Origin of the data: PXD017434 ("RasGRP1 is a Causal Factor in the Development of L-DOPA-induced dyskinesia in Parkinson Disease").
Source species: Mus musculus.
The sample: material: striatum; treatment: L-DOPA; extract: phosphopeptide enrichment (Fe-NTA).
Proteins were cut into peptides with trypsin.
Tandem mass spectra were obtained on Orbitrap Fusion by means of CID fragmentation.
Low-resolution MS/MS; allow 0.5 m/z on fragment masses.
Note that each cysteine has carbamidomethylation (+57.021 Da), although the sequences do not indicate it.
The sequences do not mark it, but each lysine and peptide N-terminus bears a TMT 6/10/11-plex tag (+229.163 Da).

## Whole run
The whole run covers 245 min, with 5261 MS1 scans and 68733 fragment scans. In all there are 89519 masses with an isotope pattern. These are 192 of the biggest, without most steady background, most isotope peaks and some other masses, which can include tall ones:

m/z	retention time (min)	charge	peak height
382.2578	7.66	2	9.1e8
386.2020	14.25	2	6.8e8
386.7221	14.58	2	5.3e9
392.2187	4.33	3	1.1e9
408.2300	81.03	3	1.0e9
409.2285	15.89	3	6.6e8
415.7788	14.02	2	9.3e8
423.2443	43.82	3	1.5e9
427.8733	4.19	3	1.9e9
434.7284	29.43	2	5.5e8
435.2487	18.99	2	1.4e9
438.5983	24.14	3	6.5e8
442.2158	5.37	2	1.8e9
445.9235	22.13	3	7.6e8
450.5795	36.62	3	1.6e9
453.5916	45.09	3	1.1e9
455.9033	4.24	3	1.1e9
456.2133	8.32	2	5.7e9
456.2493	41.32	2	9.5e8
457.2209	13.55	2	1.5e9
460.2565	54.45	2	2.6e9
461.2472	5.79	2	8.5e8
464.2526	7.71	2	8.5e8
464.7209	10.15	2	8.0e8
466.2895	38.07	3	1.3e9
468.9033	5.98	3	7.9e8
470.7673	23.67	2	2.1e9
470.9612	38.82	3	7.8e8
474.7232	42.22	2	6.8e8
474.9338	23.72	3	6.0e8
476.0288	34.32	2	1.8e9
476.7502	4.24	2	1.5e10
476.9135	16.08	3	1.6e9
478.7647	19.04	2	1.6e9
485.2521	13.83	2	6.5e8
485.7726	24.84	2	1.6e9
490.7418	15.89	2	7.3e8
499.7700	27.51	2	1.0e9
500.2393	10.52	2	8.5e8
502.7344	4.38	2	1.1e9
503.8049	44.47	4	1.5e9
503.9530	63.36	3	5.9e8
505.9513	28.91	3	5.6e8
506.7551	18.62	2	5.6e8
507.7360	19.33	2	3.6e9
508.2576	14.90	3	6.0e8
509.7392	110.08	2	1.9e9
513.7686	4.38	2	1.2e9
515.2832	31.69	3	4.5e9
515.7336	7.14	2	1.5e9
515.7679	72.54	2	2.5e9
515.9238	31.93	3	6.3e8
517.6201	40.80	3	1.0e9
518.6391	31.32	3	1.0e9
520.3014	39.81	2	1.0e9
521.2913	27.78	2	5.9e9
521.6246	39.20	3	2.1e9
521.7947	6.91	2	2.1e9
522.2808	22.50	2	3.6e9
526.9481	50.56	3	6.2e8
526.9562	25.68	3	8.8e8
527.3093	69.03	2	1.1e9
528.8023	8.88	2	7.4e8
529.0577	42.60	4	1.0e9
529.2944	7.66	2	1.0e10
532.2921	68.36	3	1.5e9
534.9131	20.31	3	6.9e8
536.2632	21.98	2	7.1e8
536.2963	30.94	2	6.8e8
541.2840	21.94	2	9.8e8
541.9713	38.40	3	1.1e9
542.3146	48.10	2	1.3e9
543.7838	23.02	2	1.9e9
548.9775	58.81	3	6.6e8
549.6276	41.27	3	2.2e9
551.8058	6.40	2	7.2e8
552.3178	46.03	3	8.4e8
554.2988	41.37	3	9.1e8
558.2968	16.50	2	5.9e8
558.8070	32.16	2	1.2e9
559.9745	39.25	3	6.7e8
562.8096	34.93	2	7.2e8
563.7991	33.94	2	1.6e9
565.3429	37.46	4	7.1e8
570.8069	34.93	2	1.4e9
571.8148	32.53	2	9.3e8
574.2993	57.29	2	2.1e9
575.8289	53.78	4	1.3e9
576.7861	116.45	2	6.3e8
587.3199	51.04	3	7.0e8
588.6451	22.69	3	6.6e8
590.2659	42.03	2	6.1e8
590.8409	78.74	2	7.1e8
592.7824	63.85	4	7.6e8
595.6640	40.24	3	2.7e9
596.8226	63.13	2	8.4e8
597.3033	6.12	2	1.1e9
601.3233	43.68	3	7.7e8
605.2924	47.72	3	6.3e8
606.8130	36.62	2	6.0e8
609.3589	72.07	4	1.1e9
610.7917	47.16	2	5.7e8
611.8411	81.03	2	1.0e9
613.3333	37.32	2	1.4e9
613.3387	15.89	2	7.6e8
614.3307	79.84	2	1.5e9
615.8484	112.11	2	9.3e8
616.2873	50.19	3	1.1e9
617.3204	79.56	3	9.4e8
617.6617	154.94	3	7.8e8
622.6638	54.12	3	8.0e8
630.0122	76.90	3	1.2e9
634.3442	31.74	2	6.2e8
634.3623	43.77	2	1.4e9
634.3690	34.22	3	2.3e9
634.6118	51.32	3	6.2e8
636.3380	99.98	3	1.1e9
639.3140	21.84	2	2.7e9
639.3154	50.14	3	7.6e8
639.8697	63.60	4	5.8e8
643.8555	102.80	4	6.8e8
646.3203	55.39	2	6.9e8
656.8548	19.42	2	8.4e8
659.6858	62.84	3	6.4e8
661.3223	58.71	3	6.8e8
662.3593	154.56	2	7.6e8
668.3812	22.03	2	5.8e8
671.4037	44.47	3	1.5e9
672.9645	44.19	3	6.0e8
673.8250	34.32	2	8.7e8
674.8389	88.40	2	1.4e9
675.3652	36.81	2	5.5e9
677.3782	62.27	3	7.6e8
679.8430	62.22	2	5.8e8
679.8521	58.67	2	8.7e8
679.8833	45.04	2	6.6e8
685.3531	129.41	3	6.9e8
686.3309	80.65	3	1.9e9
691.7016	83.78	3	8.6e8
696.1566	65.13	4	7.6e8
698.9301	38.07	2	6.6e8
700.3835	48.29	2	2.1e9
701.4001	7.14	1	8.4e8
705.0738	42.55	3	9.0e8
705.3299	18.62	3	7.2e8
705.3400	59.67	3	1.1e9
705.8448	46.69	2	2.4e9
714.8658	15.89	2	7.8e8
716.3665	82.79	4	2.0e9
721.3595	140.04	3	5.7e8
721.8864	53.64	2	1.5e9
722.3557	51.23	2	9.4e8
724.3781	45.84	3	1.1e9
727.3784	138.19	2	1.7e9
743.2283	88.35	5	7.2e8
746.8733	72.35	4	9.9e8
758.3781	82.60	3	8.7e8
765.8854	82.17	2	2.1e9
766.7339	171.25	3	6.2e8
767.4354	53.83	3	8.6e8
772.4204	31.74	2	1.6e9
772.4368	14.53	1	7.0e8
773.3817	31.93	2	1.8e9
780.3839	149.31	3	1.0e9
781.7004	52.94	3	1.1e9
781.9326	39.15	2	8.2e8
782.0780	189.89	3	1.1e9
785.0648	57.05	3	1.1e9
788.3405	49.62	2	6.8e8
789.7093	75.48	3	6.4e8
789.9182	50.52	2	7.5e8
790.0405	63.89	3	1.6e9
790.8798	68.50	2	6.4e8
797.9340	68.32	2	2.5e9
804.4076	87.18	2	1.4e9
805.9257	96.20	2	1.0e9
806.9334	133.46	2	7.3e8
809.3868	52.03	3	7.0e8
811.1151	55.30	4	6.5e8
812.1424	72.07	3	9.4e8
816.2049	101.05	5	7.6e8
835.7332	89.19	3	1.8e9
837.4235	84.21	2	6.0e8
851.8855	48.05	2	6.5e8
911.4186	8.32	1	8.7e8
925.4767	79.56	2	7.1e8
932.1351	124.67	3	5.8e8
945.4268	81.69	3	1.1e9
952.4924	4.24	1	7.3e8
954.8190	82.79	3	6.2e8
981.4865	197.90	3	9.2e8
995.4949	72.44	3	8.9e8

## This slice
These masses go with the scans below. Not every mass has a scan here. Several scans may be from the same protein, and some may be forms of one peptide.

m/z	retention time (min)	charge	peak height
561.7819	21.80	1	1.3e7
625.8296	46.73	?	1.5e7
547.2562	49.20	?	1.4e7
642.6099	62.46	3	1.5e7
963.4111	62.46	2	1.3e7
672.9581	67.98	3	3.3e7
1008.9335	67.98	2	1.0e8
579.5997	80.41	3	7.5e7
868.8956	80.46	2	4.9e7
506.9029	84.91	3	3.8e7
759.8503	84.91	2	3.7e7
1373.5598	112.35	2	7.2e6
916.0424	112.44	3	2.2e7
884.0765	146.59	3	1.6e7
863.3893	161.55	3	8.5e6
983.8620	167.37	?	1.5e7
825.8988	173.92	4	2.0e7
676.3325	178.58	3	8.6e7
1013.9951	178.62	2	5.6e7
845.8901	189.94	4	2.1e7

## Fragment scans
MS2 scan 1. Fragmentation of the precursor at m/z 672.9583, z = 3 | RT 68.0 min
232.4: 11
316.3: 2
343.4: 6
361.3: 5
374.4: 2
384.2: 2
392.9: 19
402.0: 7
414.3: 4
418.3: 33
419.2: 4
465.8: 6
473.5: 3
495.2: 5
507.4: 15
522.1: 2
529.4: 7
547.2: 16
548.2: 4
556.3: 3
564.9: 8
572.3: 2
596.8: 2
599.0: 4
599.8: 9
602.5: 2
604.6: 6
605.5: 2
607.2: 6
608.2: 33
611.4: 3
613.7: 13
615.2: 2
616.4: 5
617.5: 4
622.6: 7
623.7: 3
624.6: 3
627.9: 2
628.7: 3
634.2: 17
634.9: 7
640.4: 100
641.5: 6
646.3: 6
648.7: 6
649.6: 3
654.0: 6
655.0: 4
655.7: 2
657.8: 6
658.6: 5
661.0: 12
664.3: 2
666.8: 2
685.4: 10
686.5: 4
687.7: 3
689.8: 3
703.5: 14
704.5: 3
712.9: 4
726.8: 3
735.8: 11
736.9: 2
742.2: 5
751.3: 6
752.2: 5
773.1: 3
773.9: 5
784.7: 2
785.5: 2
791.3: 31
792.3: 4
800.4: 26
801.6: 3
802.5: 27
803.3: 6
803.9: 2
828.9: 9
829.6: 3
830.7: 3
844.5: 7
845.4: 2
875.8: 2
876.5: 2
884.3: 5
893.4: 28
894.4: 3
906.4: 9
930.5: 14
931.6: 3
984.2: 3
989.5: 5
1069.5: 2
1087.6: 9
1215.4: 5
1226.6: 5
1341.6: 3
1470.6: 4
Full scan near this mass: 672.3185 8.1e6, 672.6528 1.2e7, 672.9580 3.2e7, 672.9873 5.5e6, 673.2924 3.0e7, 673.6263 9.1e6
Sequence: IADSSVQT[Phospho]DDEEGEGR
Chance of being right: 99%
Peak identities: y2 232.4, y3 361.3, b2 414.3, y4 418.3, y4 13C 419.2, b8-H3PO4++ 507.4, y5 547.2, y5 13C 548.2, b9-H3PO4++ 564.9, y10++ 608.2, b9++ 613.7, b4 616.4, b10-H3PO4++ 622.6, prec-H3PO4+++ 640.4, y11++ 657.8, b5-H2O 685.4, b5-H2O 13C 686.5, b5 703.5, b5 13C 704.5, b11++ or y13-H2O++ 735.8, y7 791.3, y7 13C 792.3, b12++ 800.4, b6 or y14++ 802.5, b13++ or y15-H2O++ 828.9, b14-H3PO4++ 844.5, b14++ 893.4, y8 906.4, b7 930.5, b7 13C 931.6, y9-H3PO4 989.5, y9-H2O 1069.5, y9 1087.6, y10 1215.4, b9 1226.6, b10 1341.6

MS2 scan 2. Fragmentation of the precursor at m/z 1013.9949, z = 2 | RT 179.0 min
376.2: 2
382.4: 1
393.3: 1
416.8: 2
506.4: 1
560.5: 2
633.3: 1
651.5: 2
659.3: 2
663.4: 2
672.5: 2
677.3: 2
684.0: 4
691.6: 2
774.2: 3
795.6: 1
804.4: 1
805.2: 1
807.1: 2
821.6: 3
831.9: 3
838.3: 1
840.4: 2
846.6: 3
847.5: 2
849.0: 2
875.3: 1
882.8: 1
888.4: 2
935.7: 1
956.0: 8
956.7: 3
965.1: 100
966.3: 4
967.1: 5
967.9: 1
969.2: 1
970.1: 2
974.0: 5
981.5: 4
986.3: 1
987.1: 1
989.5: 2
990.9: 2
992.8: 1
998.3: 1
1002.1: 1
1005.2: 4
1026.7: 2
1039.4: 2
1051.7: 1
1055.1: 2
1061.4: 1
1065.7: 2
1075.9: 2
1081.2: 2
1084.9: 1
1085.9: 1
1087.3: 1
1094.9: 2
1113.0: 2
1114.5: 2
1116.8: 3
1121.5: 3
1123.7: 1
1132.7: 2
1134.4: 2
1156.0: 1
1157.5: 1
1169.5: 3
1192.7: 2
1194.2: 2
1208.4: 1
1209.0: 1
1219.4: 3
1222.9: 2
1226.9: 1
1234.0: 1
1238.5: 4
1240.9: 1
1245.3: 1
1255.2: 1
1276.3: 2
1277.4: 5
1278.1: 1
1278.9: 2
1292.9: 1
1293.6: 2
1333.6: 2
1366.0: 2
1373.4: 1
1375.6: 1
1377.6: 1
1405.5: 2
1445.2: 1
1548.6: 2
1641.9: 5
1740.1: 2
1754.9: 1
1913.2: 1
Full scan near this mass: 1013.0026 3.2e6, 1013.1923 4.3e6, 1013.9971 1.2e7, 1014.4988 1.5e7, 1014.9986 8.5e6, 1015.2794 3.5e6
Sequence: YLGQGLQYGS[Phospho]FTDLR
Chance of being right: 75%
Alternative assignments: YLGQGLQYGSFT[Phospho]DLR (confidence 15%)
Peak identities for the leading candidate: y12-H3PO4++ 684.0, prec-H3PO4++ 965.1, b7 989.5, prec-H2O++ 1005.2, b8-H2O 1134.4, y11-H3PO4 1238.5, b13-H3PO4 1641.9, b14-H3PO4 1754.9

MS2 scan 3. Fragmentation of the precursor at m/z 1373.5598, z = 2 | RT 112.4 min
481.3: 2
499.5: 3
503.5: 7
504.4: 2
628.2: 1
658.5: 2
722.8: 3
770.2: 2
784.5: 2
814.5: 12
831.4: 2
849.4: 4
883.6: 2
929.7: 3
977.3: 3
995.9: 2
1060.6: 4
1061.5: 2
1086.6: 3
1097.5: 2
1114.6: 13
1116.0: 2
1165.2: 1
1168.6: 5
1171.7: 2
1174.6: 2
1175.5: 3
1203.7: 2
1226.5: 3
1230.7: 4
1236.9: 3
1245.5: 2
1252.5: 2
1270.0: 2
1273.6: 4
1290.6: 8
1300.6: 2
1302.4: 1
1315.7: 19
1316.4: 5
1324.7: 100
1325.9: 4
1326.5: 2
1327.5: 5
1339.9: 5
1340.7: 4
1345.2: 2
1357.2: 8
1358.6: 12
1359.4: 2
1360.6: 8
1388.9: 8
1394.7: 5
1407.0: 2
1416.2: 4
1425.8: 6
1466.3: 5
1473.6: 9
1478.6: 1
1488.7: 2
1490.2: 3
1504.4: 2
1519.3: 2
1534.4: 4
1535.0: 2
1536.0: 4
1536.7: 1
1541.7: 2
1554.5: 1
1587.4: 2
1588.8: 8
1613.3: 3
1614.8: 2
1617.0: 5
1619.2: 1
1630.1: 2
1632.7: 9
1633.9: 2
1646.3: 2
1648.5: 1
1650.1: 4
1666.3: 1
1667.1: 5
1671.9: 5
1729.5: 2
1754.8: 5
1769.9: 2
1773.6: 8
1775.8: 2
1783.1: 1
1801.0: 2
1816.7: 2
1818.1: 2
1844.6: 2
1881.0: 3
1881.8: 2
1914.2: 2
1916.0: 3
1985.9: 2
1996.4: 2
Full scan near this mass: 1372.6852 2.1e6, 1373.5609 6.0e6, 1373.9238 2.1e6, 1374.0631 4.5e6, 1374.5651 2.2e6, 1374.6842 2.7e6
Sequence: SADCSVQT[Phospho]DDEDNADWEQPVR
Chance of being right: 95%
Peak identities: y4 499.5, b3 503.5, b3 13C 504.4, y6 814.5, b6-H2O 831.4, b6 849.4, y7 929.7, b8-H3PO4 1060.6, b8-H3PO4 13C 1061.5, y9 1114.6, b9-H3PO4 1175.5, b9 1273.6, b10-H3PO4 1290.6, prec-H3PO4++ 1324.7, y11 1358.6, y11 13C 1359.4, a10 1360.6, b10 1388.9, y12 1473.6, y13 1588.8, b12-H2O 1614.8, b12 1632.7, b12 13C 1633.9, y14-H3PO4 1671.9, y17-H3PO4 1985.9

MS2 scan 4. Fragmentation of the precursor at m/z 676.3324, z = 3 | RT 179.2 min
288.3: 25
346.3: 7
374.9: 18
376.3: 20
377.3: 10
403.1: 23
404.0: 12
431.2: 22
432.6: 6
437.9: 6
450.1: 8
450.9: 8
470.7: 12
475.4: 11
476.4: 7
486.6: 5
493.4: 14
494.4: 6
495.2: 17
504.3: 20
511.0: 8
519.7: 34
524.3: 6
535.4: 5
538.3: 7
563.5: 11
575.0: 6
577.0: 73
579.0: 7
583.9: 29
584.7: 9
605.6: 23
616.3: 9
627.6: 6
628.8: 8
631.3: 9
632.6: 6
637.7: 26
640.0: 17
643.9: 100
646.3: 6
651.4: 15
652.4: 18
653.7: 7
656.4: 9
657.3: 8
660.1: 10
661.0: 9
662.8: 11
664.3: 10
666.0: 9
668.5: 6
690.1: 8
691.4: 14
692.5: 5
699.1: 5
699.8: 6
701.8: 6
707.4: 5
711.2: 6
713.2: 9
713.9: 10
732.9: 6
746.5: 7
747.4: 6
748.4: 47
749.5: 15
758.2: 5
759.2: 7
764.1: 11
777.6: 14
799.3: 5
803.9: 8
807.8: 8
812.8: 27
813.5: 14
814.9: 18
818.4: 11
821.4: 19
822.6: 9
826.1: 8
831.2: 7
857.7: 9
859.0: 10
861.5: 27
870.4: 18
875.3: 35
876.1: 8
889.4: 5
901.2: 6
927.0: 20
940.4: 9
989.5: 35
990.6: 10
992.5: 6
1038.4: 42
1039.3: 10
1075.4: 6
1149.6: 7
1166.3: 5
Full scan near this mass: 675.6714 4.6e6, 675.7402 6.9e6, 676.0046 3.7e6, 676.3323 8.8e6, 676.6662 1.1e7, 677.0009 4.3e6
Sequence: YLGQGLQYGS[Phospho]FTDLR
Chance of being right: 95%
Peak identities: y2 288.3, y3 403.1, b7++ 495.2, y4 504.3, y8++ 519.7, b3 563.5, b8++ 577.0, y9++ 583.9, b9++ 605.6, b10-H3PO4++ 640.0, prec-H3PO4+++ 643.9, y5 651.4, b4 691.4, b4 13C 692.5, y12++ 732.9, b5 748.4, b5 13C 749.5, b12-H3PO4++ 764.1, b12++ 812.8, y6 818.4, b13-H3PO4++ 821.4, b6 861.5, b13++ 870.4, y7 875.3, y7 13C 876.1, b14++ 927.0, y8-H3PO4 940.4, b7 989.5, b7 13C 990.6, y8 1038.4, y8 13C 1039.3, y9 1166.3

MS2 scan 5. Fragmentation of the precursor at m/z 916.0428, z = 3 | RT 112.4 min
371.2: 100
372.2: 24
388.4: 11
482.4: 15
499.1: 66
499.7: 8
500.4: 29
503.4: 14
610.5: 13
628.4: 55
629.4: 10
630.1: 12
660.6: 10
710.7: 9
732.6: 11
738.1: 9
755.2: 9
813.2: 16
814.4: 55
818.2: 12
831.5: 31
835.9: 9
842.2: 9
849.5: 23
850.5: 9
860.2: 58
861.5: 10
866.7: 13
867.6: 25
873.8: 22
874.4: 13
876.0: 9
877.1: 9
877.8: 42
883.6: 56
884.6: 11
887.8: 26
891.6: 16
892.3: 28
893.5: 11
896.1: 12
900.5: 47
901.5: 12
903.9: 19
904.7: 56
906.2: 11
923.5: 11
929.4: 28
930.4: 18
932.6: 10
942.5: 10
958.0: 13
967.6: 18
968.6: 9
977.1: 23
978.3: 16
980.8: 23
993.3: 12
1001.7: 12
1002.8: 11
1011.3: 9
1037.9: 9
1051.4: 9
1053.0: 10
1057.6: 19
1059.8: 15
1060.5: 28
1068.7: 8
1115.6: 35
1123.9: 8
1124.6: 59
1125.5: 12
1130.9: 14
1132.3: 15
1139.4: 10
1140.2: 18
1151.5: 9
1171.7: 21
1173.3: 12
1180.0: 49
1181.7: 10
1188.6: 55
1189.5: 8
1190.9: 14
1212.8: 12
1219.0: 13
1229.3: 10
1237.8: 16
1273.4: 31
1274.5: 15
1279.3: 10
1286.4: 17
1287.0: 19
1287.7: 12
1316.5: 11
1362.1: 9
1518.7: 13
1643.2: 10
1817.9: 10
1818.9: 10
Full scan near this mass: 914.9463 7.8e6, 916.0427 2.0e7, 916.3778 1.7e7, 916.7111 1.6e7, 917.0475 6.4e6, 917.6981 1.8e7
Same neutral mass as scan 3, at another charge and at about the same time. The peaks in common include that scan's b3, b6, b9, y4, y6 and y7.
Sequence: SADCSVQT[Phospho]DDEDNADWEQPVR
Chance of being right: 55%
Alternative assignments: SADCS[Phospho]VQTDDEDNADWEQPVR (confidence 45%)
Peak identities for the leading candidate: y3 371.2, y3 13C 372.2, y4 499.1, b3 503.4, y5 628.4, y5 13C 629.4, y6 814.4, b6 849.5, b6 13C 850.5, b14-H3PO4++ 860.2, b13++ 873.8, prec-H3PO4+++ 883.6, b14-H2O++ or y15-H3PO4++ 900.5, y7 929.4, y7 13C 930.4, b15-H2O++ 958.0, b16++ 1059.8, b17-H2O++ 1115.6, b17++ 1124.6, y19-H3PO4++ 1130.9, b18-H3PO4++ 1139.4, y19++ 1180.0, b18++ 1188.6, y10 1229.3, b20-H3PO4++ 1237.8, b9 1273.4, b9 13C 1274.5, b20++ 1286.4

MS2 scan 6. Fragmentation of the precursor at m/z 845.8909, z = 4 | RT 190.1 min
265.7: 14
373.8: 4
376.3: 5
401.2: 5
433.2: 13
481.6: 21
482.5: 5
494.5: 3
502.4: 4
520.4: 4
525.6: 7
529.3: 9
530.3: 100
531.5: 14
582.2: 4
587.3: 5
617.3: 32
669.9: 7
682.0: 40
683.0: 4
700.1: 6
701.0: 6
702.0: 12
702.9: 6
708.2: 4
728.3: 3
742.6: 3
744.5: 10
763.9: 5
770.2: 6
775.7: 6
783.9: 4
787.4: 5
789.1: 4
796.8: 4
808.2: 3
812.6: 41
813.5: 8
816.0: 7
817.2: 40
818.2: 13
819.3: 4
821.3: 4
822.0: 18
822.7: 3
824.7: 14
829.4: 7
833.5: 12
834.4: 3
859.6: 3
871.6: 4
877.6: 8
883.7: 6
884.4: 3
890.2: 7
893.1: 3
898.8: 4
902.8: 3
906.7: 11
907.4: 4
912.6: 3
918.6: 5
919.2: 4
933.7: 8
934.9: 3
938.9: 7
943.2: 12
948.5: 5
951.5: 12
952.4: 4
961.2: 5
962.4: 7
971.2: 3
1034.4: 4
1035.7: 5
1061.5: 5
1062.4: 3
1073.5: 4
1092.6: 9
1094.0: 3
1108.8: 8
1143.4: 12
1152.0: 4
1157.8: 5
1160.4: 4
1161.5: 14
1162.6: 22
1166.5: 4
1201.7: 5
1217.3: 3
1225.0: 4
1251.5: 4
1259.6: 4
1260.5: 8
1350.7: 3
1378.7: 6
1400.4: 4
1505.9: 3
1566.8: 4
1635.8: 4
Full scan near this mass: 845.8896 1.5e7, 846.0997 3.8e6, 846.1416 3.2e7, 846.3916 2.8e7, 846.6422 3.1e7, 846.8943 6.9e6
Sequence: GYSYFTGSS[Phospho]PPLS[Phospho]PSTPSESPTFSPGK
Chance of being right: 80%
Alternative assignments: GYSYFTGS[Phospho]SPPLS[Phospho]PSTPSESPTFSPGK (confidence 5%)
Peak identities for the leading candidate: y3++ 265.7, y1 376.3, y2 433.2, y7++ 481.6, y3 530.3, y3 13C 531.5, y4 617.3, y11++ 682.0, y14++ 824.7, b5-H2O 829.4, b14-H2O++ 906.7, b6 948.5, y18++ 1061.5, b8 1092.6, b9-H3PO4 or y9-NH3 1161.5, b19++ 1166.5, b9 1259.6, b22-H3PO4++ 1260.5, b12 1566.8, b13-H3PO4 1635.8

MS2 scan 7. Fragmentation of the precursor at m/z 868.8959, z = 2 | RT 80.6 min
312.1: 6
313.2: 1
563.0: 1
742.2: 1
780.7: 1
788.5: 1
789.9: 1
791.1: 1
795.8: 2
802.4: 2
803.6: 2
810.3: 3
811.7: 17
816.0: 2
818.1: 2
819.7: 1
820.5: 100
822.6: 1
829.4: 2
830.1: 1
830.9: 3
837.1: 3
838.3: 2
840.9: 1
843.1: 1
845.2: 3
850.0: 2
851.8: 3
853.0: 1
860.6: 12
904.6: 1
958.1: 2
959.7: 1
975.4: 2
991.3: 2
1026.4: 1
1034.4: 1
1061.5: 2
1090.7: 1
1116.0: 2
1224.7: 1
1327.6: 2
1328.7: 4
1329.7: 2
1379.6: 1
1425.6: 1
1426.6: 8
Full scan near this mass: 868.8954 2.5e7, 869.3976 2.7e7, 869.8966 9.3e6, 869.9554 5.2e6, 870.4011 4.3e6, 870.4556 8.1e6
Sequence: YSS[Phospho]VSNIYSDHR
Chance of being right: 55%
Alternative assignments: YS[Phospho]SVSNIYSDHR (confidence 30%)
Peak identities for the leading candidate: y2 312.1

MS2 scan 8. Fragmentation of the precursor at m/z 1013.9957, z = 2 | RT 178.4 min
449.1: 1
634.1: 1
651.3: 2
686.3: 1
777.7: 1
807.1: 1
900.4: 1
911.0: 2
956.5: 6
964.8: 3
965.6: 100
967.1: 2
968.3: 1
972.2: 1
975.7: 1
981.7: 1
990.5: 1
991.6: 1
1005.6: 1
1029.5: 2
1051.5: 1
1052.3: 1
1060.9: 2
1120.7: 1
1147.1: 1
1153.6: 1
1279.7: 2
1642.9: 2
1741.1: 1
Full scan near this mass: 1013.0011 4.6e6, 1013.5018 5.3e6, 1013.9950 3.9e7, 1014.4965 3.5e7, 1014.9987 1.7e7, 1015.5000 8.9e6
Sequence: YLGQGLQYGS[Phospho]FTDLR
Chance of being right: 30%
Alternative assignments: YLGQGLQY[Phospho]GSFTDLR (confidence 25%)
Peak identities for the leading candidate: y5 651.3

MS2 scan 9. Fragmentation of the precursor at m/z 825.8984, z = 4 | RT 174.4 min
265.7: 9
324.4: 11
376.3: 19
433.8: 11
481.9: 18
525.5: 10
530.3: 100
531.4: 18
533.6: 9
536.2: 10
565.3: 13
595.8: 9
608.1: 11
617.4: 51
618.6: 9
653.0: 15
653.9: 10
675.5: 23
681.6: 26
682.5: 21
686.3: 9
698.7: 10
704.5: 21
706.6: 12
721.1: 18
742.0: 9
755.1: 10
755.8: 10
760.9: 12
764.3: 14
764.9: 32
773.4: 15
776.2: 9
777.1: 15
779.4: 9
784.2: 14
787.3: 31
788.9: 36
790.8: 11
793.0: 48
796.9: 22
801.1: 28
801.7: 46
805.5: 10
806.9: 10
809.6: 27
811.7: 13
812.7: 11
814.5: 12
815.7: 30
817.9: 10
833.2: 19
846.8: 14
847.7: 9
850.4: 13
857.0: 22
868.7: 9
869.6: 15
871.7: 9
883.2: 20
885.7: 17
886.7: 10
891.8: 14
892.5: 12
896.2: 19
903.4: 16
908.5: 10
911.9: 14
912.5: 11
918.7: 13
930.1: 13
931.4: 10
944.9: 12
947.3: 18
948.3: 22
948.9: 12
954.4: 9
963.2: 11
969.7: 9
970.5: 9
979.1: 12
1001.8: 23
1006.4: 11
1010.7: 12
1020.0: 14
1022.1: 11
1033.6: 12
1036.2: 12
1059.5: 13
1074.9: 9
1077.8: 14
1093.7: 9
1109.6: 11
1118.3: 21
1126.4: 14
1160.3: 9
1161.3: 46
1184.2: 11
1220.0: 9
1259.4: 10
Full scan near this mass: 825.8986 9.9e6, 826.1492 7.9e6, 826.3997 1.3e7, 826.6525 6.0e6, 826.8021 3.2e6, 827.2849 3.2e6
Sequence: GYSYFTGSSPPLSPSTPSES[Phospho]PTFSPGK
Chance of being right: 30%
Alternative assignments: GYSYFTGSSPPLSPST[Phospho]PSESPTFSPGK (confidence 15%); GYSYFTGSS[Phospho]PPLSPSTPSESPTFSPGK (confidence 10%); GYSYFTGSSPPLS[Phospho]PSTPSESPTFSPGK (confidence 10%)
Peak identities for the leading candidate: y1 376.3, y3 530.3, y3 13C 531.4, y4 617.4, y4 13C 618.6, y5 764.3, b13++ 787.3, prec-H3PO4++++ 801.7, b16++ 930.1, b18++ 1022.1, b20-H2O++ 1161.3, b22-H3PO4++ 1220.0

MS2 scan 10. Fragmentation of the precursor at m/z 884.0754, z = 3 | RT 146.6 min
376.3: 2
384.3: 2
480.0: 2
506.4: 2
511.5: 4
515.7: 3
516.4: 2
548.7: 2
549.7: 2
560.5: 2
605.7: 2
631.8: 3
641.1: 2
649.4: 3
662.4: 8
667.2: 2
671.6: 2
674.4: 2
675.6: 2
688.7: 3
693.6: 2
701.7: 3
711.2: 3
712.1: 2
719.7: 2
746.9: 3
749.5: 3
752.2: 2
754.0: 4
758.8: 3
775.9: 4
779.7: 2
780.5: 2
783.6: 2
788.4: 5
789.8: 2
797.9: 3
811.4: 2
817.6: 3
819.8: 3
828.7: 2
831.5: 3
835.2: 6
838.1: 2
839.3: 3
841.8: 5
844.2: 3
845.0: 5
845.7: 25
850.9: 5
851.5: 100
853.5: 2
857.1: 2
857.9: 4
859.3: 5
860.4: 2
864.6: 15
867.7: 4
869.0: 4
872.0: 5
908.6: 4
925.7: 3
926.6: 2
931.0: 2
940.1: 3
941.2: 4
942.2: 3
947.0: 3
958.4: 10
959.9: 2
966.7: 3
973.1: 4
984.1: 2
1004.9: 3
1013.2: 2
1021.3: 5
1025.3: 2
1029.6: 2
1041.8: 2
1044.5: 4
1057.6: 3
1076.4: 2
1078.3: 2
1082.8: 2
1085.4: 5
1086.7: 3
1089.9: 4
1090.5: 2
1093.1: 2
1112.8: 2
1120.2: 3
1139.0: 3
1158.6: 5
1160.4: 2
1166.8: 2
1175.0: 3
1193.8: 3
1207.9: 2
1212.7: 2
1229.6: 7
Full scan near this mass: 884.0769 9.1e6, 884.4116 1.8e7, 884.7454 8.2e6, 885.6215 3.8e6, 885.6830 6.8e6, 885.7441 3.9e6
Sequence: LYSSMS[Phospho]DTNLAEAGLNYHAQR
Chance of being right: 40%
Alternative assignments: LYSS[Phospho]MSDTNLAEAGLNYHAQR (confidence 30%); LYS[Phospho]SMSDTNLAEAGLNYHAQR (confidence 15%); LYSSMSDT[Phospho]NLAEAGLNYHAQR (confidence 10%)
Peak identities for the leading candidate: b2 506.4, b4-H2O or b10-H3PO4++ 662.4, y5 674.4, y6 788.4, prec-H3PO4+++ 851.5, y8 958.4, y10 1158.6, y11 1229.6

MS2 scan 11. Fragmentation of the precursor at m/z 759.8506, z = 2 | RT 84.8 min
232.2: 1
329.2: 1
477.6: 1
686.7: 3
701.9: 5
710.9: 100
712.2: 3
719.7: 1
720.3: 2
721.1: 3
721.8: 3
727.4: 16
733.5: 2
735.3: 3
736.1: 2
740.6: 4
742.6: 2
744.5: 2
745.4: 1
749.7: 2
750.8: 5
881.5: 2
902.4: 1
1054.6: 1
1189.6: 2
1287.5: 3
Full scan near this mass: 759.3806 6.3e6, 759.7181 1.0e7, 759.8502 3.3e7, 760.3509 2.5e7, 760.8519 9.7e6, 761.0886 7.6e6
Sequence: HSYS[Phospho]LGFADGR
Chance of being right: 90%
Alternative assignments: HS[Phospho]YSLGFADGR (confidence 10%)
Peak identities for the leading candidate: y2 232.2, prec-H3PO4++ 710.9, y7 735.3, y7 13C 736.1, prec-H2O++ 750.8, b9-H3PO4 1189.6, b9 1287.5

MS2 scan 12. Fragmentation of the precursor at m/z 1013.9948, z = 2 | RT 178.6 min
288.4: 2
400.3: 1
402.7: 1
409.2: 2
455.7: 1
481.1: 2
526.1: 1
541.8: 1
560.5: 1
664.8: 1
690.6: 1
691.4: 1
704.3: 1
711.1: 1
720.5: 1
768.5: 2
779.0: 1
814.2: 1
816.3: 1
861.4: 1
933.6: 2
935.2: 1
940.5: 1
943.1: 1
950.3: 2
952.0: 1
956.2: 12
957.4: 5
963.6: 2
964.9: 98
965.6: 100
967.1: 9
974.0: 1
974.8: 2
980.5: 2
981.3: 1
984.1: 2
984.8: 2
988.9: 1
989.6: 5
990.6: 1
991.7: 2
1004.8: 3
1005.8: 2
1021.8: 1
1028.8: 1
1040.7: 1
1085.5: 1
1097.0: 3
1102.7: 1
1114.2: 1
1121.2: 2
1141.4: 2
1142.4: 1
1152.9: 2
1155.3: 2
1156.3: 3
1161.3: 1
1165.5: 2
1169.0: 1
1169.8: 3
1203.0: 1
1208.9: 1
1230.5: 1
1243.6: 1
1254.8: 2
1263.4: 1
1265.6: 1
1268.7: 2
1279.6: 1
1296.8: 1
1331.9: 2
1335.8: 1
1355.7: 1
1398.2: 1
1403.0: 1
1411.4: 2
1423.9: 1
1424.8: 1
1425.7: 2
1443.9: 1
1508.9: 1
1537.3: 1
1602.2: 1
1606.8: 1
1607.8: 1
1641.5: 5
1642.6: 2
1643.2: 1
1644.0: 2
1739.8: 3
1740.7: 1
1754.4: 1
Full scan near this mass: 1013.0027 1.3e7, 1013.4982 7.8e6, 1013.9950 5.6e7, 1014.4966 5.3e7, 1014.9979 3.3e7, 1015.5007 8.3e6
Sequence: YLGQGLQYGSFT[Phospho]DLR
Chance of being right: 80%
Alternative assignments: YLGQGLQYGS[Phospho]FTDLR (confidence 20%)
Peak identities for the leading candidate: y2 288.4, prec-H3PO4++ 964.9, b7 989.6, b7 13C 990.6, a10 1268.7, b13 1739.8, b13 13C 1740.7

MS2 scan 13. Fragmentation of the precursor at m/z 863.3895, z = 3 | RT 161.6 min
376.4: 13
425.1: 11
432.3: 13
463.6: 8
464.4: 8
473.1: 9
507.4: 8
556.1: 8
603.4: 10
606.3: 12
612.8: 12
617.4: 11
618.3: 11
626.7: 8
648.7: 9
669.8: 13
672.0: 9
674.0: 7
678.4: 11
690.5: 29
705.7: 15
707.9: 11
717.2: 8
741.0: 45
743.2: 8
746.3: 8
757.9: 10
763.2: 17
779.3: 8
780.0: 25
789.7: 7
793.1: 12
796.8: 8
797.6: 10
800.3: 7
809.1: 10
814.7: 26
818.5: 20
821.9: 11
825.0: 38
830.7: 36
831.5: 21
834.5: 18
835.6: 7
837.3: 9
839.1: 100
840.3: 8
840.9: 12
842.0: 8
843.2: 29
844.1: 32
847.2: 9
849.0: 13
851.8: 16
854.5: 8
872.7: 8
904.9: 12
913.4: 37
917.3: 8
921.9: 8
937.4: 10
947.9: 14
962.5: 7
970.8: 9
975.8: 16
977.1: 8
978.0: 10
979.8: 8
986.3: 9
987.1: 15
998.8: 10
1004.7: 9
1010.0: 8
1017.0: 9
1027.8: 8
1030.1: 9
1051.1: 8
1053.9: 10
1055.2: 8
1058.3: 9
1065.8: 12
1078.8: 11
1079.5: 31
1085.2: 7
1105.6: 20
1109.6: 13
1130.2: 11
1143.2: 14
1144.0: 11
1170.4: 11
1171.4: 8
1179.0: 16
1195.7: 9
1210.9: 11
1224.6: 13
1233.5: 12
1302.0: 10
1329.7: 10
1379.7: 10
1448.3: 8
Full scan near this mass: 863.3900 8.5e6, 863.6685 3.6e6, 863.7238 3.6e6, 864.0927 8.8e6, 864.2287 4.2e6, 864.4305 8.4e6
Sequence: GLPS[Phospho]SASDMSLQTEEQWEAGR
Chance of being right: 35%
Alternative assignments: GLPSS[Phospho]ASDMSLQTEEQWEAGR (confidence 30%); GLPSSAS[Phospho]DMSLQTEEQWEAGR (confidence 20%)
Peak identities for the leading candidate: y4 432.3, y10++ 617.4, y11++ 674.0, b11++ 678.4, y6 746.3, b13++ 793.1, prec-H3PO4+++ 830.7, b15++ 921.9, b16-H2O++ 977.1, b17-H3PO4++ 1030.1, b17++ 1079.5, y9 1105.6, b19-H3PO4++ 1130.2, b19++ 1179.0, y10 1233.5

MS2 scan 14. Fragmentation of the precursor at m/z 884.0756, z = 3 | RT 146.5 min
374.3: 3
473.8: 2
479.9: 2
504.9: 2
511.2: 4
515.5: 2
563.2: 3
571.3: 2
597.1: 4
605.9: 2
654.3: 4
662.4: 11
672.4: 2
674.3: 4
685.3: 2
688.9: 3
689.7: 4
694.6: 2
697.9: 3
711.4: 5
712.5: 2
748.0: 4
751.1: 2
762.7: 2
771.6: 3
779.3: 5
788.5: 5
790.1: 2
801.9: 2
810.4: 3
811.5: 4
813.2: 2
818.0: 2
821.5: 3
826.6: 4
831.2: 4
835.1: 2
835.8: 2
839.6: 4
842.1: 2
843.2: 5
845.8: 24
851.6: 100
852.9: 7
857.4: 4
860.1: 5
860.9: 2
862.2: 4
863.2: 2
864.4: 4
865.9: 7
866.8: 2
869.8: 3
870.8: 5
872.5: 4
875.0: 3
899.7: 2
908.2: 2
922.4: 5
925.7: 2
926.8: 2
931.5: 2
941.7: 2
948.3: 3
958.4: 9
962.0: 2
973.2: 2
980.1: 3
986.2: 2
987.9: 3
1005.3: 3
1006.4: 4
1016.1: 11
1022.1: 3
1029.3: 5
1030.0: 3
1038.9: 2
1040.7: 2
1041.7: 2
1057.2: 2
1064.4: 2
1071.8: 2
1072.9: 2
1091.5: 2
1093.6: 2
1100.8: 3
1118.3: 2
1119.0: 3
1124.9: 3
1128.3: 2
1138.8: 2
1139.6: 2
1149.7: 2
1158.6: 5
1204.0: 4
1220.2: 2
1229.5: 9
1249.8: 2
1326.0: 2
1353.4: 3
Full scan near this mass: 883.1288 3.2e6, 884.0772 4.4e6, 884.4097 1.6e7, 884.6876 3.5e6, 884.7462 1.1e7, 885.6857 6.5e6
Sequence: LYSSMS[Phospho]DTNLAEAGLNYHAQR
Chance of being right: 45%
Alternative assignments: LYSS[Phospho]MSDTNLAEAGLNYHAQR (confidence 35%); LYS[Phospho]SMSDTNLAEAGLNYHAQR (confidence 15%)
Peak identities for the leading candidate: y4 511.2, b10-H3PO4++ or b4-H2O 662.4, y5 674.3, prec-H3PO4+++ 851.6, y8 958.4, y10 1158.6, y11 1229.5

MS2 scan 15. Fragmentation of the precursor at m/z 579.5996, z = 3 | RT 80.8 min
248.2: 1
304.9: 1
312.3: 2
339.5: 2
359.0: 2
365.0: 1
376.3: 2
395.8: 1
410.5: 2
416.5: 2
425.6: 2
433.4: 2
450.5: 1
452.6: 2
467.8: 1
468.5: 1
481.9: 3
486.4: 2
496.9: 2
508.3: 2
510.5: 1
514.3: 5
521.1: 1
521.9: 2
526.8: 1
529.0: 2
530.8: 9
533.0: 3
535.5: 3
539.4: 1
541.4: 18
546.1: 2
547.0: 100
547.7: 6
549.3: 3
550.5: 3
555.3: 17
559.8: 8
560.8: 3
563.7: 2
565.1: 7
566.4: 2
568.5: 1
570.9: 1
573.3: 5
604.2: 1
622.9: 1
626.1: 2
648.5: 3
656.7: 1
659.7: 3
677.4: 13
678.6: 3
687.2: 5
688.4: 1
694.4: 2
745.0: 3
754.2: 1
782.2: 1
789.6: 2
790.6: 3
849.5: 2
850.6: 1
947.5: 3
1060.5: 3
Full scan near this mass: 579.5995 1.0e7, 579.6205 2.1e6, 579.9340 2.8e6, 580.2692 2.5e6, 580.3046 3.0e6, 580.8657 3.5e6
Sequence: YS[Phospho]SVSNIYSDHR
Chance of being right: 45%
Alternative assignments: YSS[Phospho]VSNIYSDHR (confidence 40%); YSSVS[Phospho]NIYSDHR (confidence 10%)
Peak identities for the leading candidate: y2 312.3, b7-H3PO4++ 481.9, y4 514.3, b7++ 530.8, y9++ 546.1, prec-H3PO4+++ 547.0, b3-H3PO4 549.3, b4-H3PO4 648.5, y5 677.4, y5 13C 678.6, y6 790.6, b6 947.5, b7 1060.5

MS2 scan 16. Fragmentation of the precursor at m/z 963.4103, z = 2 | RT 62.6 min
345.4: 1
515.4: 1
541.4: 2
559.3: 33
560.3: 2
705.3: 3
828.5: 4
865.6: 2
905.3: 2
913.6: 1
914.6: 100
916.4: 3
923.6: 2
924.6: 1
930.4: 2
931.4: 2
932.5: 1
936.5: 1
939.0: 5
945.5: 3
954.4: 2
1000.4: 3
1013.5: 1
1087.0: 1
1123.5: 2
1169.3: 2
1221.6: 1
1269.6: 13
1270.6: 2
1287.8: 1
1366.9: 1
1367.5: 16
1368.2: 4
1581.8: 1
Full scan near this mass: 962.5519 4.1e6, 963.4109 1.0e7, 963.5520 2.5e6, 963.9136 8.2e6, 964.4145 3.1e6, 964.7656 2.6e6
Sequence: DACEPES[Phospho]GPDPSTVR
Chance of being right: 90%
Peak identities: y5 559.3, y5 13C 560.3, b4 705.3, y8 828.5, prec-H3PO4++ 914.6, b6 931.4, b6 13C 932.5, prec-H2O++ 954.4, b7-H3PO4 1000.4, y11-H3PO4 1123.5, b10-H3PO4 1269.6, b10-H3PO4 13C 1270.6, b10 1367.5

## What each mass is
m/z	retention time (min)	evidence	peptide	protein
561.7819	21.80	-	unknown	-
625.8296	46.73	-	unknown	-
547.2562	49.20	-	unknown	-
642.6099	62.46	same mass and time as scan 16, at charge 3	DACEPES[Phospho]GPDPSTVR	Bsn
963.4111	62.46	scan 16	DACEPES[Phospho]GPDPSTVR	Bsn
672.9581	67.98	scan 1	IADSSVQT[Phospho]DDEEGEGR	Bsn
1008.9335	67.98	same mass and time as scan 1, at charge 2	IADSSVQT[Phospho]DDEEGEGR	Bsn
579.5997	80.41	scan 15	YS[Phospho]SVSNIYSDHR (site uncertain)	Bsn
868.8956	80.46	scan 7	YSS[Phospho]VSNIYSDHR (site uncertain)	Bsn
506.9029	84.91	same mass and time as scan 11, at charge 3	HSYS[Phospho]LGFADGR (site uncertain)	Bsn
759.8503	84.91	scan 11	HSYS[Phospho]LGFADGR (site uncertain)	Bsn
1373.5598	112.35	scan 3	SADCSVQT[Phospho]DDEDNADWEQPVR	Bsn
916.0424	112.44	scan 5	SADCSVQT[Phospho]DDEDNADWEQPVR (site uncertain)	Bsn
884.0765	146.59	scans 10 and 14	LYSSMS[Phospho]DTNLAEAGLNYHAQR (site uncertain)	Bsn
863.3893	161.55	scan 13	GLPS[Phospho]SASDMSLQTEEQWEAGR (site uncertain)	Bsn
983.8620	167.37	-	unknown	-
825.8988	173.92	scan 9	GYSYFTGSSPPLSPSTPSES[Phospho]PTFSPGK (only a guess)	Bsn, if the peptide is right
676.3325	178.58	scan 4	YLGQGLQYGS[Phospho]FTDLR	Bsn
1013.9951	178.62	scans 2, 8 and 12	YLGQGLQYGSFT[Phospho]DLR (site uncertain)	Bsn
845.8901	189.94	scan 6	GYSYFTGSS[Phospho]PPLS[Phospho]PSTPSESPTFSPGK (site uncertain)	Bsn

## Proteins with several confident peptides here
- Scans 1, 2, 3, 4, 5, 6, 7, 10, 11, 12, 13, 14, 15 and 16: 9 peptides of Protein bassoon (Bsn, O88737). These scans cover residues 1474-1500, 1985-2005, 2026-2051, 2066-2077, 2538-2558, 2572-2586, 2588-2603 and 2615-2635 of its 3942 residues. Scans 8 and 9 may belong here too.